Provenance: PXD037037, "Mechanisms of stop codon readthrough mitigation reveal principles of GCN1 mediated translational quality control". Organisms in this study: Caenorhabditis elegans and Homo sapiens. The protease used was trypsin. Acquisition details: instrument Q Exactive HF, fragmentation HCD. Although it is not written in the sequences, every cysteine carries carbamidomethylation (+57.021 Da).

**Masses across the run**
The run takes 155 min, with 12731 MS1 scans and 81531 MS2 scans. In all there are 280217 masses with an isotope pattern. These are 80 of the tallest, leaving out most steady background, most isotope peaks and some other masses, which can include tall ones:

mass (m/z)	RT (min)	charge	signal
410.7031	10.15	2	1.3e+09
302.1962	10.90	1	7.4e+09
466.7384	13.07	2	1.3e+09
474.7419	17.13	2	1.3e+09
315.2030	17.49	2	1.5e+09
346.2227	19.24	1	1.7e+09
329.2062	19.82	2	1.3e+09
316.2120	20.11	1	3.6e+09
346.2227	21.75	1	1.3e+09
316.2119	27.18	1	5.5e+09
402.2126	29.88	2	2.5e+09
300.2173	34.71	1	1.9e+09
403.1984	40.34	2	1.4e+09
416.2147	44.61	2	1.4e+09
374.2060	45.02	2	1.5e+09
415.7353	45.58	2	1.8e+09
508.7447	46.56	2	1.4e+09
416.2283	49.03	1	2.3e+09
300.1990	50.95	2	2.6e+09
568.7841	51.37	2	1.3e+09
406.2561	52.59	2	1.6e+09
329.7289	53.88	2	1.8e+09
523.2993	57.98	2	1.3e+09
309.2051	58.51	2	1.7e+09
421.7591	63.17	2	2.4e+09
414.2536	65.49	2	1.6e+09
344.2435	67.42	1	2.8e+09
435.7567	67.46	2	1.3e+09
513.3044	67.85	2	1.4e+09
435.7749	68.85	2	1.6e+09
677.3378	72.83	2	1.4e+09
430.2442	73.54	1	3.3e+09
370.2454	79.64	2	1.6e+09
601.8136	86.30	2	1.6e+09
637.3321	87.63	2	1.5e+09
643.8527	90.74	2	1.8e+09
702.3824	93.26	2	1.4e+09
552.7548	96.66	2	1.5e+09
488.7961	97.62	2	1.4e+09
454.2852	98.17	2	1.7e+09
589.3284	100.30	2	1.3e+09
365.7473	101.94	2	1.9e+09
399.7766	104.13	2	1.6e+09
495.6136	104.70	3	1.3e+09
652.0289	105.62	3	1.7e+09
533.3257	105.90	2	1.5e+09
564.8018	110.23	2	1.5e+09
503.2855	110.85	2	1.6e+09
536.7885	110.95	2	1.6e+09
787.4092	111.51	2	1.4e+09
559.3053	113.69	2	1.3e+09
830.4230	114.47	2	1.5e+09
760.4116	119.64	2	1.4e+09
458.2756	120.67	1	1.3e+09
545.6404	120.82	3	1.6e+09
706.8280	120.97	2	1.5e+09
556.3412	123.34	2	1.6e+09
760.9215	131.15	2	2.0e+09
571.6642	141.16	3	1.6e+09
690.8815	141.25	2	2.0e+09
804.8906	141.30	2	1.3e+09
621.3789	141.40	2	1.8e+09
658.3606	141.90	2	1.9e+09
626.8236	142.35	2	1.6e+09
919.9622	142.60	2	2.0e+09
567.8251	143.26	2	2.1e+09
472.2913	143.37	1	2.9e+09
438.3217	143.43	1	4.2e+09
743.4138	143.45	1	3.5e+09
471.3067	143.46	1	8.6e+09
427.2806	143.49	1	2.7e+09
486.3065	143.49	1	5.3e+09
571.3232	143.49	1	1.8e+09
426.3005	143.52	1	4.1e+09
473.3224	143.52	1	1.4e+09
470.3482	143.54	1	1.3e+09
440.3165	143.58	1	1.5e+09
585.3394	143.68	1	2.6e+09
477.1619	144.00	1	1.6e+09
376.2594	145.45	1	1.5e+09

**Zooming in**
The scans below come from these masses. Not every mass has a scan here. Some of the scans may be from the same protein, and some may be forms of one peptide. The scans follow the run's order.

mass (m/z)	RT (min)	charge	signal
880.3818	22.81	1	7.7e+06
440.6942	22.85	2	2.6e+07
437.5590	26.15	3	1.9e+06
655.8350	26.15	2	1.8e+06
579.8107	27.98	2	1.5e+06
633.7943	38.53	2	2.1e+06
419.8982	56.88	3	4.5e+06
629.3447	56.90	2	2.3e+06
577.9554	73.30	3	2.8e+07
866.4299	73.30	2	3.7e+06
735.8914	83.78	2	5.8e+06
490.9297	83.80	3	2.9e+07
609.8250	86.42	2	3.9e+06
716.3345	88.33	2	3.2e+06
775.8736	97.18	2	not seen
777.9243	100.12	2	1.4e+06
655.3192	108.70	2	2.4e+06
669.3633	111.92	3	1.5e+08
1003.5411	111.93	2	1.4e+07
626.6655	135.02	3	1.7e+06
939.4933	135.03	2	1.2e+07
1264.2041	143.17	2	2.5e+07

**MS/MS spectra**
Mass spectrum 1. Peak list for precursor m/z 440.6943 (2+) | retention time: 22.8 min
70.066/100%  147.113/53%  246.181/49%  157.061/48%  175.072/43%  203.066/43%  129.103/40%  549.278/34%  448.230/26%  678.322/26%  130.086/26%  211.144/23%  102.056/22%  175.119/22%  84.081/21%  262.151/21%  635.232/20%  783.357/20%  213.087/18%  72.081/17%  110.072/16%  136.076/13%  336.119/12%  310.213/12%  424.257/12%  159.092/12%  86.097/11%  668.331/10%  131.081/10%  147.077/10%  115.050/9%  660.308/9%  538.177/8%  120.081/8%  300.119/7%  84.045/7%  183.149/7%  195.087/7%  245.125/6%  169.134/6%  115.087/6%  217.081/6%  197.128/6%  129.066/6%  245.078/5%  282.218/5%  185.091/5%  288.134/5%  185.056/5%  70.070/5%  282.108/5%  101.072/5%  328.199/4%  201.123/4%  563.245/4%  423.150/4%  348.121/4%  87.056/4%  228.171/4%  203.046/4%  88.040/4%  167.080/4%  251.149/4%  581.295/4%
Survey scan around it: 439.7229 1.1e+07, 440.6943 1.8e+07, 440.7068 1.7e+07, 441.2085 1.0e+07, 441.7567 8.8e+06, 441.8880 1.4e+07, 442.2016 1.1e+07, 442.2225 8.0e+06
Labelled peaks: 175.119 y1 +R | 262.151 y2 +S | 448.230 y3 +W | 549.278 y4 +T | 678.322 y5 +E | 203.066 b2 +SD | 245.125 y2-NH3 | 660.308 y5-H2O | 185.056 b2-H2O | 175.072 a2 | 84.045 imm E-H2O | 88.040 imm D | 102.056 imm E | 159.092 imm W
Shortlist: {"SDETWSR": "99%"}

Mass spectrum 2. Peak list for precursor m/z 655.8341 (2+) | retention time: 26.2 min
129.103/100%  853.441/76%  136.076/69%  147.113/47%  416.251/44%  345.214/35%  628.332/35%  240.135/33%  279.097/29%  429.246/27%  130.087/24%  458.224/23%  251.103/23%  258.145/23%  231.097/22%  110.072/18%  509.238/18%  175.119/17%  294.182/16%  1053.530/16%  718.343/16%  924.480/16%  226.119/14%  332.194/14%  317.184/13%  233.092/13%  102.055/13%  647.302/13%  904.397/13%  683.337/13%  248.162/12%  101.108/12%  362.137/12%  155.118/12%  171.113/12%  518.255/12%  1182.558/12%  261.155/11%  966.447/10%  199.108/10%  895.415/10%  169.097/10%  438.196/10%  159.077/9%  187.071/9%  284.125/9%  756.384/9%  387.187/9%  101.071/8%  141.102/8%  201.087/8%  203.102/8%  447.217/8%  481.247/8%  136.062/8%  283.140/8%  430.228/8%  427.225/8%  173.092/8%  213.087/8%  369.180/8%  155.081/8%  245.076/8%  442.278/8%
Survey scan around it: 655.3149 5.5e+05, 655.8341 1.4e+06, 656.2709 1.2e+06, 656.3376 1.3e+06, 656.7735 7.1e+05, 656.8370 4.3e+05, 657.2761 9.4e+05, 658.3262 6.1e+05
Labelled peaks: 147.113 y1 +K | 248.162 y2 +T | 345.214 y3 +P | 416.251 y4 +A | 628.332 y6 +PD | 756.384 y8 +GA | 853.441 y9 +P | 427.225 y9²⁺ | 924.480 y10 +A | 1053.530 y11 +E | 1182.558 y12 +E | 258.145 b2 +KE | 387.187 b3 +E | 458.224 b4 +A | 683.337 b7 +PGA | 895.415 b9 +PD | 966.447 b10 +A | 129.103 y1-H2O | 130.087 y1-NH3 | 518.255 y11-H2O²⁺ | 240.135 b2-H2O | 369.180 b3-H2O | 101.108 a1 | 430.228 a4 | 141.102 int AP-CO | 155.081 int PG | 159.077 int DA-CO | 169.097 int AP | 171.113 int PT-CO | 173.092 int EA-CO | 187.071 int DA | 199.108 int PT | 201.087 int EA | 213.087 int PD | 226.119 int APG | 284.125 int APD | 438.196 int PGAPD | 509.238 int PGAPDA | 102.055 imm E
Shortlist: {"KEEAPGAPDAPTK": "99%"}

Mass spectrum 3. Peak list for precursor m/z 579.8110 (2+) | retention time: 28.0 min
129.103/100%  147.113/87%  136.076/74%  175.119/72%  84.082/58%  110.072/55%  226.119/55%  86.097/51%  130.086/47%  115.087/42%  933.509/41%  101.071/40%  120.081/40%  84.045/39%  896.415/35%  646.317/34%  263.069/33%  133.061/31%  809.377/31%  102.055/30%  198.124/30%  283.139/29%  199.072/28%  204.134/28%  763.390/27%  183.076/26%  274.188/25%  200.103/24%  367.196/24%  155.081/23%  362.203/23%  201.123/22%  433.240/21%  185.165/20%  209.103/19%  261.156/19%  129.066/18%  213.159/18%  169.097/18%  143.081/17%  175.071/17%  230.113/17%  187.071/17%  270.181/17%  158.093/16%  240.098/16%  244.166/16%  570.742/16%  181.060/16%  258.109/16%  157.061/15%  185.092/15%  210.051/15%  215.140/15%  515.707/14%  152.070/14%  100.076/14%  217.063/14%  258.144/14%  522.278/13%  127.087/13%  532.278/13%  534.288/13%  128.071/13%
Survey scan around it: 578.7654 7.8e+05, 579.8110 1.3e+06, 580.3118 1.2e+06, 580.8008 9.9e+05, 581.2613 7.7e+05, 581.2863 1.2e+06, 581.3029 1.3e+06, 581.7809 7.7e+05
Labelled peaks: 147.113 y1 +K | 204.134 y2 +G | 261.156 y3 +G | 362.203 y4 +T | 433.240 y5 +A | 534.288 y6 +T | 763.390 y8 +TQ | 226.119 b2 +PQ | 283.139 b3 +G | 129.103 y1-H2O | 130.086 y1-NH3 | 522.278 y11-H2O²⁺ | 198.124 a2 | 230.113 int ATG | 84.045 imm Q-NH3 | 84.082 imm K-NH3 | 86.097 imm L/I | 101.071 imm Q
Shortlist: {"PQGLTQTATGGK": "99%"}

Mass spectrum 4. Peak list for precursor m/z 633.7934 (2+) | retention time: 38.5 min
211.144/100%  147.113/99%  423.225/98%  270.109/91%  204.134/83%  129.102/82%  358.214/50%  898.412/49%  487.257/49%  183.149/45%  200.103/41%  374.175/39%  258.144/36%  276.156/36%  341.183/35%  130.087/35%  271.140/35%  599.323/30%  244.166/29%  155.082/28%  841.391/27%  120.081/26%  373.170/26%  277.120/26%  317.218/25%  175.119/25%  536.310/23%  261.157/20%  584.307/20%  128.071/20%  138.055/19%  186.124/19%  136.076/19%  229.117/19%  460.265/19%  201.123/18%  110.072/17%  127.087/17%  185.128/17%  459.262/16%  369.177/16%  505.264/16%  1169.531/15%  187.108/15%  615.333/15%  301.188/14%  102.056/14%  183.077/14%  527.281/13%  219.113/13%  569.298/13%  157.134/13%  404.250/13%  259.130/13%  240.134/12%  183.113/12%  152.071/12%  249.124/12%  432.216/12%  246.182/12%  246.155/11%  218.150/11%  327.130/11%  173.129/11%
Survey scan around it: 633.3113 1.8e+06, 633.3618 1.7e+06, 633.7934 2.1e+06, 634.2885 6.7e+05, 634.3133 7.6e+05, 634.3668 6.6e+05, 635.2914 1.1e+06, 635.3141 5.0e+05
Labelled peaks: 147.113 y1 +K | 244.166 y2 +P | 301.188 y3 +G | 527.281 y5 +PE | 584.307 y6 +G | 841.391 y8 +PC | 898.412 y9 +G | 1169.531 y12 +GDV | 155.082 b2 +PG | 270.109 b3 +D | 369.177 b4 +V | 129.102 y1-H2O | 130.087 y1-NH3 | 127.087 a2 | 341.183 a4 | 102.056 imm E
Shortlist: {"PGDVGPCGPEGPK": "99%"}

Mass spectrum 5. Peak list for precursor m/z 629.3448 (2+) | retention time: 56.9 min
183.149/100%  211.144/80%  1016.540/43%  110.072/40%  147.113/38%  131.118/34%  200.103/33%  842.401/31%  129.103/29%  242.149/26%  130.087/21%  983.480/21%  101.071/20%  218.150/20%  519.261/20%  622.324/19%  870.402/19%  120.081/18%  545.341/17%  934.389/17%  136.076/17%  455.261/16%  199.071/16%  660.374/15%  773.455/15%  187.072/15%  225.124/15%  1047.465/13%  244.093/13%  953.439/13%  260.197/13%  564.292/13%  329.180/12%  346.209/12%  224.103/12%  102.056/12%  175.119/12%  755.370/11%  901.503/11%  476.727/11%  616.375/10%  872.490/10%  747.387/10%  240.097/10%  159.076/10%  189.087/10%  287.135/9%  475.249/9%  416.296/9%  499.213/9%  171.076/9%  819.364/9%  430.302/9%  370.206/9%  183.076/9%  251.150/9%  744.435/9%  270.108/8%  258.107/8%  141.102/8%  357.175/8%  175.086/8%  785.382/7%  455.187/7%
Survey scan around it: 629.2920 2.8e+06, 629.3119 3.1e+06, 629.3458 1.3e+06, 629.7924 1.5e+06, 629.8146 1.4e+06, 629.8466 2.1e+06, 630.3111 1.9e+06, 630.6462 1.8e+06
Labelled peaks: 147.113 y1 +K | 416.296 y3 +LR | 545.341 y4 +E | 660.374 y5 +D | 773.455 y6 +L | 901.503 y7 +Q | 1016.540 y8 +D | 242.149 b2 +LQ | 357.175 b3 +D | 842.401 b7 | 129.103 y1-H2O | 130.087 y1-NH3 | 564.292 y9-NH3²⁺ | 225.124 b2-NH3 | 329.180 a3 | 101.071 imm Q | 102.056 imm E
Shortlist: {"LQDQLDELRK": "99%"}
Looks chimeric with: ESAQGYFEQAK [z=2] - 218.150 y2 | 346.209 y3 | 475.249 y4 | 622.324 y5 | 785.382 y6

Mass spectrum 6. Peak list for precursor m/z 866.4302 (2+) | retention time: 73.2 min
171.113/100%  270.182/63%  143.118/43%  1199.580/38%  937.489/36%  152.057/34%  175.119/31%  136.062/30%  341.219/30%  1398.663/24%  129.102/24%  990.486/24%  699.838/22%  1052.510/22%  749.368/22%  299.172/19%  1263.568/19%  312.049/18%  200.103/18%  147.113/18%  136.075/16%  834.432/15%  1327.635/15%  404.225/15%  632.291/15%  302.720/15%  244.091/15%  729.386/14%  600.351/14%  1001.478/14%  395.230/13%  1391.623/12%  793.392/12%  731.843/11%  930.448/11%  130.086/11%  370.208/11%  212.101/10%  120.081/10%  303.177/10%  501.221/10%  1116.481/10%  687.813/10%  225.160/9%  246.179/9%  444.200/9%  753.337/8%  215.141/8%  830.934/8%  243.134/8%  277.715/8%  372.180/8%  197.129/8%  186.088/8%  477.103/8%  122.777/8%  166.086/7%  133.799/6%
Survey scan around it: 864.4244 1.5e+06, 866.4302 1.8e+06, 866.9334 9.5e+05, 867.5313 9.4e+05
Labelled peaks: 175.119 y1 +R | 303.177 y2 +Q | 404.225 y3 +T | 793.392 y6 +EM(ox)I | 930.448 y7 +H | 1001.478 y8 +A | 1263.568 y10 +FD | 632.291 y10²⁺ | 1391.623 y11 +Q | 731.843 y12²⁺ +A | 171.113 b2 +AV | 270.182 b3 +V | 341.219 b4 +A | 600.351 y5-CH4SO | 729.386 y6-CH4SO | 937.489 y8-CH4SO | 1052.510 y9-CH4SO | 1199.580 y10-CH4SO | 1327.635 y11-CH4SO | 687.813 y11-NH3²⁺ | 699.838 y12-CH4SO²⁺ | 143.118 a2 | 834.432 parent-CH4SO²⁺ | 299.172 int VAQ | 120.081 imm F
Shortlist: {"AVVAQFDAHEM(ox)ITQR": "99%"}

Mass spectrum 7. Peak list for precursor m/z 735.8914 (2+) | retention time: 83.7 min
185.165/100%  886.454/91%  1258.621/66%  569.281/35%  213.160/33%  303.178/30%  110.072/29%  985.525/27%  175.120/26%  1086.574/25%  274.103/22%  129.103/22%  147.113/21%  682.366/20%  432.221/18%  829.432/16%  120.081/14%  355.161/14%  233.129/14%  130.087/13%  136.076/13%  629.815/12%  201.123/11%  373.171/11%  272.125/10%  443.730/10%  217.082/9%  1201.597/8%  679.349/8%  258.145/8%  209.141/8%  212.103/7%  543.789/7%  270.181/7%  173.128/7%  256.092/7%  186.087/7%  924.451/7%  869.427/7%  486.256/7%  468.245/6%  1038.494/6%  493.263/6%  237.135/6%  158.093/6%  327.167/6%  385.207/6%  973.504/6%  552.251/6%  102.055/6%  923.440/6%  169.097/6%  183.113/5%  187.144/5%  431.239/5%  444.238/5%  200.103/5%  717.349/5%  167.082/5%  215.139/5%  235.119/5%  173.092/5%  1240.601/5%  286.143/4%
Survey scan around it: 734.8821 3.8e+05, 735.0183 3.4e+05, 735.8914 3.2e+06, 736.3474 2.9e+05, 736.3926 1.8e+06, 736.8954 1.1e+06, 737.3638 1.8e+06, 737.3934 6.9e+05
Labelled peaks: 175.120 y1 +R | 303.178 y2 +Q | 432.221 y3 +E | 569.281 y4 +H | 682.366 y5 +I | 829.432 y6 +F | 886.454 y7 +G | 443.730 y7²⁺ | 985.525 y8 +V | 493.263 y8²⁺ | 1086.574 y9 +T | 543.789 y9²⁺ | 1201.597 y10 +D | 1258.621 y11 +G | 629.815 y11²⁺ | 679.349 y12²⁺ +V | 213.160 b2 +LV | 270.181 b3 +G | 385.207 b4 +D | 486.256 b5 +T | 158.093 y1-NH3 | 552.251 y4-NH3 | 869.427 y7-NH3 | 1240.601 y11-H2O | 468.245 b5-H2O | 185.165 a2 | 173.128 int TV-CO | 183.113 int TV-H2O | 201.123 int TV | 217.082 int DT | 256.092 int GDT-H2O | 258.145 int TVG | 272.125 int VGD | 274.103 int GDT | 373.171 int VGDT | 102.055 imm E | 110.072 imm H | 120.081 imm F
Shortlist: {"LVGDTVGFIHEQR": "99%"}

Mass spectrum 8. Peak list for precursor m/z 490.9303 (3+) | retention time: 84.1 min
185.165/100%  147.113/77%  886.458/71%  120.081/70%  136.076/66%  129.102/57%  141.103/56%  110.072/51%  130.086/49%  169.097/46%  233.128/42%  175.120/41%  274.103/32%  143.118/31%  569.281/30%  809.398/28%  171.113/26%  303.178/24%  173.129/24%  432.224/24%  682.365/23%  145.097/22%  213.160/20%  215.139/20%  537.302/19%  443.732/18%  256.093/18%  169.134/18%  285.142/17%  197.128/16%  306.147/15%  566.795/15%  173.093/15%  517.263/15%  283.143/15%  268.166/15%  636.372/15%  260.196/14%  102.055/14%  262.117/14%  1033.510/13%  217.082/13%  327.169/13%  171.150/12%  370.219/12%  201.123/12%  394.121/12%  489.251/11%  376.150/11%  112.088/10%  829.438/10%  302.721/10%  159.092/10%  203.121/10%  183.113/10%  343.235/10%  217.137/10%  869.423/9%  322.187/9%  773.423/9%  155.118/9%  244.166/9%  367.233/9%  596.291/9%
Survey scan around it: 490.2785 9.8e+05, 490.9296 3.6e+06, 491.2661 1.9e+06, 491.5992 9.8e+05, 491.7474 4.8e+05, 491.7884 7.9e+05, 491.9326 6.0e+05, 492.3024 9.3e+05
Same neutral mass as scan 7, in a different charge state and at about the same time. Shared peaks include scan 7's y1, y2, y3, y4, y5, y6, y7 and y7²⁺.
Labelled peaks: 175.120 y1 +R | 303.178 y2 +Q | 432.224 y3 +E | 569.281 y4 +H | 285.142 y4²⁺ | 682.365 y5 +I | 829.438 y6 +F | 886.458 y7 +G | 443.732 y7²⁺ | 213.160 b2 +LV | 869.423 y7-NH3 | 185.165 a2 | 256.093 int GDT-H2O | 274.103 int GDT | 102.055 imm E | 110.072 imm H | 112.088 imm R-NH3 | 120.081 imm F
Shortlist: {"LVGDTVGFIHEQR": "99%"}

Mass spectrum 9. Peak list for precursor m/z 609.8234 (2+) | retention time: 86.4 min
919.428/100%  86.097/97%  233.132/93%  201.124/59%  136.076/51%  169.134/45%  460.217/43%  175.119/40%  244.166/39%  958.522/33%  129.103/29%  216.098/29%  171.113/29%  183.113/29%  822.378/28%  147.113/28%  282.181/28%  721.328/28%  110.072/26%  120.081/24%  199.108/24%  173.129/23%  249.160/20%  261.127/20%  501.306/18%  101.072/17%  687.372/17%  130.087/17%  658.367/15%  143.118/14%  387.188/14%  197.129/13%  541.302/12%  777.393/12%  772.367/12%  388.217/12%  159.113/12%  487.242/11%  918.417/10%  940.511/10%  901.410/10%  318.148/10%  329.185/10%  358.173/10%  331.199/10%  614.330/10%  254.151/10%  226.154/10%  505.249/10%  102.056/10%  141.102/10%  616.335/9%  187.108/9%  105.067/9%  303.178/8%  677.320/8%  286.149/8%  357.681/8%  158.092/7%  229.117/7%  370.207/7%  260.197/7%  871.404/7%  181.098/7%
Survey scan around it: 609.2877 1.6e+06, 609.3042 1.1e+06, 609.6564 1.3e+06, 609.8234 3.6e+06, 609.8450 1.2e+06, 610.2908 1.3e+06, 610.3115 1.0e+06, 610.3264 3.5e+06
Labelled peaks: 147.113 y1 +K | 244.166 y2 +P | 331.199 y3 +S | 388.217 y4 +G | 501.306 y5 +I | 616.335 y6 +D | 687.372 y7 +A | 958.522 y10 +GTL | 261.127 b2 +M(ox)I | 318.148 b3 +G | 129.103 y1-H2O | 130.087 y1-NH3 | 226.154 y2-H2O | 370.207 y4-H2O | 940.511 y10-H2O | 197.129 b2-CH4SO | 254.151 b3-CH4SO | 233.132 a2 | 86.097 imm L/I
Shortlist: {"M(ox)IGTLADIGSPK": "99%"}

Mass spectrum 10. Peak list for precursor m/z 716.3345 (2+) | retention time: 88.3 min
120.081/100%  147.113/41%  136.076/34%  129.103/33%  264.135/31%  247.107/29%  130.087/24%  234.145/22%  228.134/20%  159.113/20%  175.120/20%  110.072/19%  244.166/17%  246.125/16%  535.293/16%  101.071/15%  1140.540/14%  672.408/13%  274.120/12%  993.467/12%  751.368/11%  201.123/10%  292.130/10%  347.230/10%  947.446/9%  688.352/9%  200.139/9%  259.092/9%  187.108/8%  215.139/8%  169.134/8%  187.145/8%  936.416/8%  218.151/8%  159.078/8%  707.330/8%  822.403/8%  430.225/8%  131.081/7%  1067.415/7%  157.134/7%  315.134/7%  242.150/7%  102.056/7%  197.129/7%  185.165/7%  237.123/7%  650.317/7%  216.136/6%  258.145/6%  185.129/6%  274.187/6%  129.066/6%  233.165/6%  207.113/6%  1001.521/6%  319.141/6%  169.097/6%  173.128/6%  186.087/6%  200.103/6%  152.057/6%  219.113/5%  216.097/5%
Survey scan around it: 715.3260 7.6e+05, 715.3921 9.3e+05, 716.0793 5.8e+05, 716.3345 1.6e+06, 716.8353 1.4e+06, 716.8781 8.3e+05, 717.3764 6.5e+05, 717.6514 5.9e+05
Labelled peaks: 147.113 y1 +K | 234.145 y2 +S | 347.230 y3 +L | 535.293 y5 +GM | 650.317 y6 +D | 751.368 y7 +T | 822.403 y8 +A | 993.467 y10 +GN | 1140.540 y11 +F | 292.130 b2 +QY | 129.103 y1-H2O | 130.087 y1-NH3 | 216.136 y2-H2O | 274.120 b2-H2O | 101.071 a1 | 264.135 a2 | 707.330 parent-H2O²⁺ | 173.128 int LS-CO | 186.087 int NA | 201.123 int LS | 319.141 int FGN | 120.081 imm F | 136.076 imm Y
Shortlist: {"QYFGNATDGMLSK": "99%"}

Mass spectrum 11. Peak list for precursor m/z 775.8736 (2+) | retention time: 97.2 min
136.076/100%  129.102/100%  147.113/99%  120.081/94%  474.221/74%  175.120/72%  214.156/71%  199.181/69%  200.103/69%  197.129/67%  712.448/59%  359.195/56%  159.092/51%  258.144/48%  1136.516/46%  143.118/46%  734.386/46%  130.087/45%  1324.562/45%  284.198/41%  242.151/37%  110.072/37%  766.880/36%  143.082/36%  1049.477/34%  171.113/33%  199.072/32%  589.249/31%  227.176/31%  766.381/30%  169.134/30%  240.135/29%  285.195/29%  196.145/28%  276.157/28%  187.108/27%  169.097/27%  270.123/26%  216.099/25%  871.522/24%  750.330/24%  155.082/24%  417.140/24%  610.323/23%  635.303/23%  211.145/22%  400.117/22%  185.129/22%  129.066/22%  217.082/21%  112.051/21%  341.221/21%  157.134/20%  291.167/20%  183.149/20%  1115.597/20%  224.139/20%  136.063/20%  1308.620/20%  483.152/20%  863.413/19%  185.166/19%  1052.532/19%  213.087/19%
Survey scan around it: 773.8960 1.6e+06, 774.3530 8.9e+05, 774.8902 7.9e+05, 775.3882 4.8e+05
Labelled peaks: 175.120 y1 +R | 635.303 y5 | 750.330 y6 +D | 863.413 y7 +I | 1049.477 y9 +GE | 1136.516 y10 +S | 1324.562 y12 +GM | 227.176 b2 +LL | 284.198 b3 +G | 199.181 a2
Shortlist: {"LLGMSGEIDTETER": "99%"}

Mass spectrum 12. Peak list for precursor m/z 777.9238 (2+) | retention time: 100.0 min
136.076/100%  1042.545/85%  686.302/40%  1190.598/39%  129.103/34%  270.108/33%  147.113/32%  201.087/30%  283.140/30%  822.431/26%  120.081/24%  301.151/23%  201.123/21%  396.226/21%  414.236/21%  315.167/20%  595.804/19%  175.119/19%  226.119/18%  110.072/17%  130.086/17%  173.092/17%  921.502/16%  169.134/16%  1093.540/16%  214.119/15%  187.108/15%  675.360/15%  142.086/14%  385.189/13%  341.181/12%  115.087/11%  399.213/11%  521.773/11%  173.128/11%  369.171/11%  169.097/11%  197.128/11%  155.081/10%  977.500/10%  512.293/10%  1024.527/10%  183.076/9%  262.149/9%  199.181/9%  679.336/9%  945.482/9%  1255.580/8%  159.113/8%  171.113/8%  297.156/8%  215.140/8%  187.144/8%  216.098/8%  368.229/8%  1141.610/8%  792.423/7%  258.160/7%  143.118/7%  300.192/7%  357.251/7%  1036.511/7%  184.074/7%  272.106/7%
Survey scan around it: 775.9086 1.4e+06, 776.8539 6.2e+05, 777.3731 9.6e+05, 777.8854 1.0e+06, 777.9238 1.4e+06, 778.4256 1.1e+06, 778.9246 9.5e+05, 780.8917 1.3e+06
Labelled peaks: 147.113 y1 +K | 357.251 y3 +PL | 945.482 y9 | 1042.545 y10 +P | 521.773 y10²⁺ | 1141.610 y11 +V | 214.119 b2 +VN | 301.151 b3 +S | 414.236 b4 +L | 129.103 y1-H2O | 130.086 y1-NH3 | 1024.527 y10-H2O | 283.140 b3-H2O | 396.226 b4-H2O | 297.156 int NSL-H2O | 300.192 int SLV | 315.167 int NSL
Shortlist: {"VNSLVPPSTSTDPLK": "99%"}

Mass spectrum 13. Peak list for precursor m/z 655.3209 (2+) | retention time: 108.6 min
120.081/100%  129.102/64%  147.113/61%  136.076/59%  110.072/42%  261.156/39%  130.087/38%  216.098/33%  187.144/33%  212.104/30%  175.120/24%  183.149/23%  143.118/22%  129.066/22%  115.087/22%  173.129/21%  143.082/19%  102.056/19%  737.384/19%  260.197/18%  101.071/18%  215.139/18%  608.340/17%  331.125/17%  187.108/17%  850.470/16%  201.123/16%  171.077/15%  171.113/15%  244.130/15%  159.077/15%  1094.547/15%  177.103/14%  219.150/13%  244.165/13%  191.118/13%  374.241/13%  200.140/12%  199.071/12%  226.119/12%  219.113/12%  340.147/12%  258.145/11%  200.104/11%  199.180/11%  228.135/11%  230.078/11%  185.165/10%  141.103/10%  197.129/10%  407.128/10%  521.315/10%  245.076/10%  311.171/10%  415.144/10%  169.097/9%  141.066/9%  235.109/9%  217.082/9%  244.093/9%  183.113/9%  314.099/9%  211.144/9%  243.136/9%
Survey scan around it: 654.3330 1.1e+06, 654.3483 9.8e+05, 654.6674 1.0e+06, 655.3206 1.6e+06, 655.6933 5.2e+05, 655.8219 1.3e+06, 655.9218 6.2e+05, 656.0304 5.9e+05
Labelled peaks: 147.113 y1 +K | 261.156 y2 +N | 374.241 y3 +L | 521.315 y4 +F | 608.340 y5 +S | 737.384 y6 +E | 850.470 y7 +L | 1094.547 y9 +DE | 216.098 b2 +TN | 331.125 b3 +D | 129.102 y1-H2O | 130.087 y1-NH3 | 244.130 y2-NH3 | 199.071 b2-NH3 | 314.099 b3-NH3 | 102.056 imm E | 120.081 imm F
Shortlist: {"TNDELESFLNK": "99%"}

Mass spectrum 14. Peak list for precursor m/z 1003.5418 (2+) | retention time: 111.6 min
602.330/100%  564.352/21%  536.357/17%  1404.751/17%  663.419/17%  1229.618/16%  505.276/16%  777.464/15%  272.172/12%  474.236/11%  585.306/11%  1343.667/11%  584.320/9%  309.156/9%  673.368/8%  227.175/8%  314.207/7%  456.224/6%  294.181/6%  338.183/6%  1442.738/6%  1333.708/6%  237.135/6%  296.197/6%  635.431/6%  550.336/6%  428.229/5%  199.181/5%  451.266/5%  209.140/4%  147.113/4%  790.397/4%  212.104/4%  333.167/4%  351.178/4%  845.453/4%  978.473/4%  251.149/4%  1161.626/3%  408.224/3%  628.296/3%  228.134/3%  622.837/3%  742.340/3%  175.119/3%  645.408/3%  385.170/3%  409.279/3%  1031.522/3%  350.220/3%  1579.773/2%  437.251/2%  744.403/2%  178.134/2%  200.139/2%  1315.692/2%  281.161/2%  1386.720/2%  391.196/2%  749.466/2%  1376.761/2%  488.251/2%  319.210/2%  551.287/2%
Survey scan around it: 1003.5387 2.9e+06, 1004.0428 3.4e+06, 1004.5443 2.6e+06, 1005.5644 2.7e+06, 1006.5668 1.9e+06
Labelled peaks: 147.113 y1 +K | 294.181 y2 +F | 408.224 y3 +N | 505.276 y4 +P | 602.330 y5 +P | 673.368 y6 +A | 744.403 y7 +A | 845.453 y8 +T | 1031.522 y10 +GE | 1229.618 y12 +PT | 1343.667 y13 +N | 1442.738 y14 +V | 1579.773 y15 +H | 790.397 y15²⁺ | 227.175 b2 +IL | 314.207 b3 +S | 564.352 b5 +LH | 663.419 b6 +V | 777.464 b7 +N | 1161.626 b11 | 1333.708 b13 +TA | 1404.751 b14 +A | 391.196 y3-NH3 | 488.251 y4-NH3 | 585.306 y5-NH3 | 296.197 b3-H2O | 409.279 b4-H2O | 645.408 b6-H2O | 622.837 b12-H2O²⁺ | 1315.692 b13-H2O | 199.181 a2 | 536.357 a5 | 749.466 a7 | 1376.761 a14 | 209.140 int HV-CO | 212.104 int NP | 237.135 int HV | 251.149 int LH | 309.156 int PPN | 338.183 int SLH | 350.220 int LHV | 351.178 int HVN | 385.170 int PTGE | 437.251 int SLHV | 451.266 int LSLH | 456.224 int PPNF
Shortlist: {"ILSLHVNPTGETAAPPNFK": "99%"}

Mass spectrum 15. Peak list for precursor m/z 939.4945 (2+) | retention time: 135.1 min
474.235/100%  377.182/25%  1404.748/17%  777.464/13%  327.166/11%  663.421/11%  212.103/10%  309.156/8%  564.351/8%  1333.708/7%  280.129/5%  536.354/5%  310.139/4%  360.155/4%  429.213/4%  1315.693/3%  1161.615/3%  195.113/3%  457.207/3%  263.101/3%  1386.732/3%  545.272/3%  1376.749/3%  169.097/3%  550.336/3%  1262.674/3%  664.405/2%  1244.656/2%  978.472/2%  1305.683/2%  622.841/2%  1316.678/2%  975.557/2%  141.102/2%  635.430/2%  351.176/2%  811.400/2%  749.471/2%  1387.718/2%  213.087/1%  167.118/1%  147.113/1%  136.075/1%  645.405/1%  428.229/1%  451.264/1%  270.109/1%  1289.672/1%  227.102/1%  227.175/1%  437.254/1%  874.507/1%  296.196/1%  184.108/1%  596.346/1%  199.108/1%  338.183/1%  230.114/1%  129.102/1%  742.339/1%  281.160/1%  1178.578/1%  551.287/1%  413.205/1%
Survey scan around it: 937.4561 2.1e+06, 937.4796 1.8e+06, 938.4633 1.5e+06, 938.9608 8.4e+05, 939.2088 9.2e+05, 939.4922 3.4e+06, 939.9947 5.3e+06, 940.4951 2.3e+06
Compared with scan 14, the neutral mass is about 128.09 Da lighter. The peaks in common include that scan's b2, b5, b6, b7, b11, b13 and b14. Moved by the same mass: scan 14's y3 to 280.129 (y2 here), y4 to 377.182 (y3 here), y5 to 474.235 (y4 here), y6 to 545.272 (y5 here).
Labelled peaks: 280.129 y2 +NF | 377.182 y3 +P | 474.235 y4 +P | 545.272 y5 +A | 227.175 b2 +IL | 564.351 b5 +SLH | 663.421 b6 +V | 777.464 b7 +N | 874.507 b8 +P | 975.557 b9 +T | 1161.615 b11 +GE | 1262.674 b12 +T | 1333.708 b13 +A | 1404.748 b14 +A | 263.101 y2-NH3 | 360.155 y3-NH3 | 457.207 y4-NH3 | 296.196 b3-H2O | 645.405 b6-H2O | 1244.656 b12-H2O | 622.841 b12-H2O²⁺ | 1315.693 b13-H2O | 1316.678 b13-NH3 | 1386.732 b14-H2O | 1387.718 b14-NH3 | 536.354 a5 | 749.471 a7 | 1376.749 a14 | 141.102 int AP-CO | 167.118 int PP-CO | 169.097 int AP | 184.108 int NP-CO | 195.113 int PP | 199.108 int PT | 212.103 int NP | 309.156 int PPN | 338.183 int SLH | 351.176 int HVN | 437.254 int SLHV | 451.264 int LSLH
Shortlist: {"ILSLHVNPTGETAAPPNF": "99%"}

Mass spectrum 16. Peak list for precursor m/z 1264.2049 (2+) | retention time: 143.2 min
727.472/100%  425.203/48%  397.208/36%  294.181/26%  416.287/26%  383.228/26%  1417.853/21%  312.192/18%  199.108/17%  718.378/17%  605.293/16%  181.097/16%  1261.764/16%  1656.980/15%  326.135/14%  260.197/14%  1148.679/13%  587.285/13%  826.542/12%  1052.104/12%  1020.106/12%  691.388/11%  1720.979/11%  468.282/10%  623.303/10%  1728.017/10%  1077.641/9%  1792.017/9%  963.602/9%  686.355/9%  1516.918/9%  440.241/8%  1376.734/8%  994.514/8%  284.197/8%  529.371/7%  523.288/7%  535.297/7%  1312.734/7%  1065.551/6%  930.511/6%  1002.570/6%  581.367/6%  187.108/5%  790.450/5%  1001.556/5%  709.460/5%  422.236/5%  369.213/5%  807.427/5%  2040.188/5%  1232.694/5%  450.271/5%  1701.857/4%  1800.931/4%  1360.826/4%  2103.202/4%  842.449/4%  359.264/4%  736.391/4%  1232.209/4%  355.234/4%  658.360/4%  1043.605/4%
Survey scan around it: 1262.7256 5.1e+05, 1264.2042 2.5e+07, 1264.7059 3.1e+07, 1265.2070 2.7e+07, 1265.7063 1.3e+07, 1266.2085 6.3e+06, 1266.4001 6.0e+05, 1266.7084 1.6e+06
Labelled peaks: none made
Shortlist: no peptide assigned

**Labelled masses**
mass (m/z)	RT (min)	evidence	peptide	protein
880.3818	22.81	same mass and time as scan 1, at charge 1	SDETWSR	col-184
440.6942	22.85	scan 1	SDETWSR	col-184
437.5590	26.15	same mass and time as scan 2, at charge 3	KEEAPGAPDAPTK	Uncharacterized protein (O01800)
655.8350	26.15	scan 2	KEEAPGAPDAPTK	Uncharacterized protein (O01800)
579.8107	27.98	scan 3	PQGLTQTATGGK	disl-2
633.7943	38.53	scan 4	PGDVGPCGPEGPK	col-184
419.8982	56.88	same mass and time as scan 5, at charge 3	LQDQLDELRK	mua-6
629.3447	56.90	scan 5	LQDQLDELRK	mua-6
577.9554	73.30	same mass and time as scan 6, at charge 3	AVVAQFDAHEM(ox)ITQR	phb-1
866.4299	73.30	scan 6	AVVAQFDAHEM(ox)ITQR	phb-1
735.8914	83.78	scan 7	LVGDTVGFIHEQR	adss-1
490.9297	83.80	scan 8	LVGDTVGFIHEQR	adss-1
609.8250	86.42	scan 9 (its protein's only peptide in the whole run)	M(ox)IGTLADIGSPK	CUB-like domain-containing protein (O02362) (rests on one peptide)
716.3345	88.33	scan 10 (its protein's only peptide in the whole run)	QYFGNATDGMLSK	bcs-1 (rests on one peptide)
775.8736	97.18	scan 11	LLGMSGEIDTETER	disl-2
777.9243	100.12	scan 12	VNSLVPPSTSTDPLK	Uncharacterized protein (O01800)
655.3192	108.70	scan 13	TNDELESFLNK	adss-1
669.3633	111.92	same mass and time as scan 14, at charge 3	ILSLHVNPTGETAAPPNFK	col-184
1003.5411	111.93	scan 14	ILSLHVNPTGETAAPPNFK	col-184
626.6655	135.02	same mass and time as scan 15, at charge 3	ILSLHVNPTGETAAPPNF	col-184
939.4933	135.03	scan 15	ILSLHVNPTGETAAPPNF	col-184
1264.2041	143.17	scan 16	unlabelled	-

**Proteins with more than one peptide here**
- Scans 1, 4, 14 and 15: 4 peptides of Nematode cuticle collagen N-terminal domain-containing protein (col-184, Q19470). These scans cover residues 53-78 and 220-232 of its 291 residues.
- Scans 2 and 12: 2 peptides of Uncharacterized protein (CELE_F53G12.8, O01800). These scans cover residues 58-72 and 80-92 of its 177 residues.
- Scans 3 and 11: 2 peptides of DIS3-like exonuclease 2 (disl-2, Q09568). These scans cover residues 18-29 and 282-295 of its 848 residues.
- Scans 7, 8 and 13: 2 peptides of Adenylosuccinate synthetase (adss-1, P91134). These scans cover residues 8-18 and 231-243 of its 457 residues.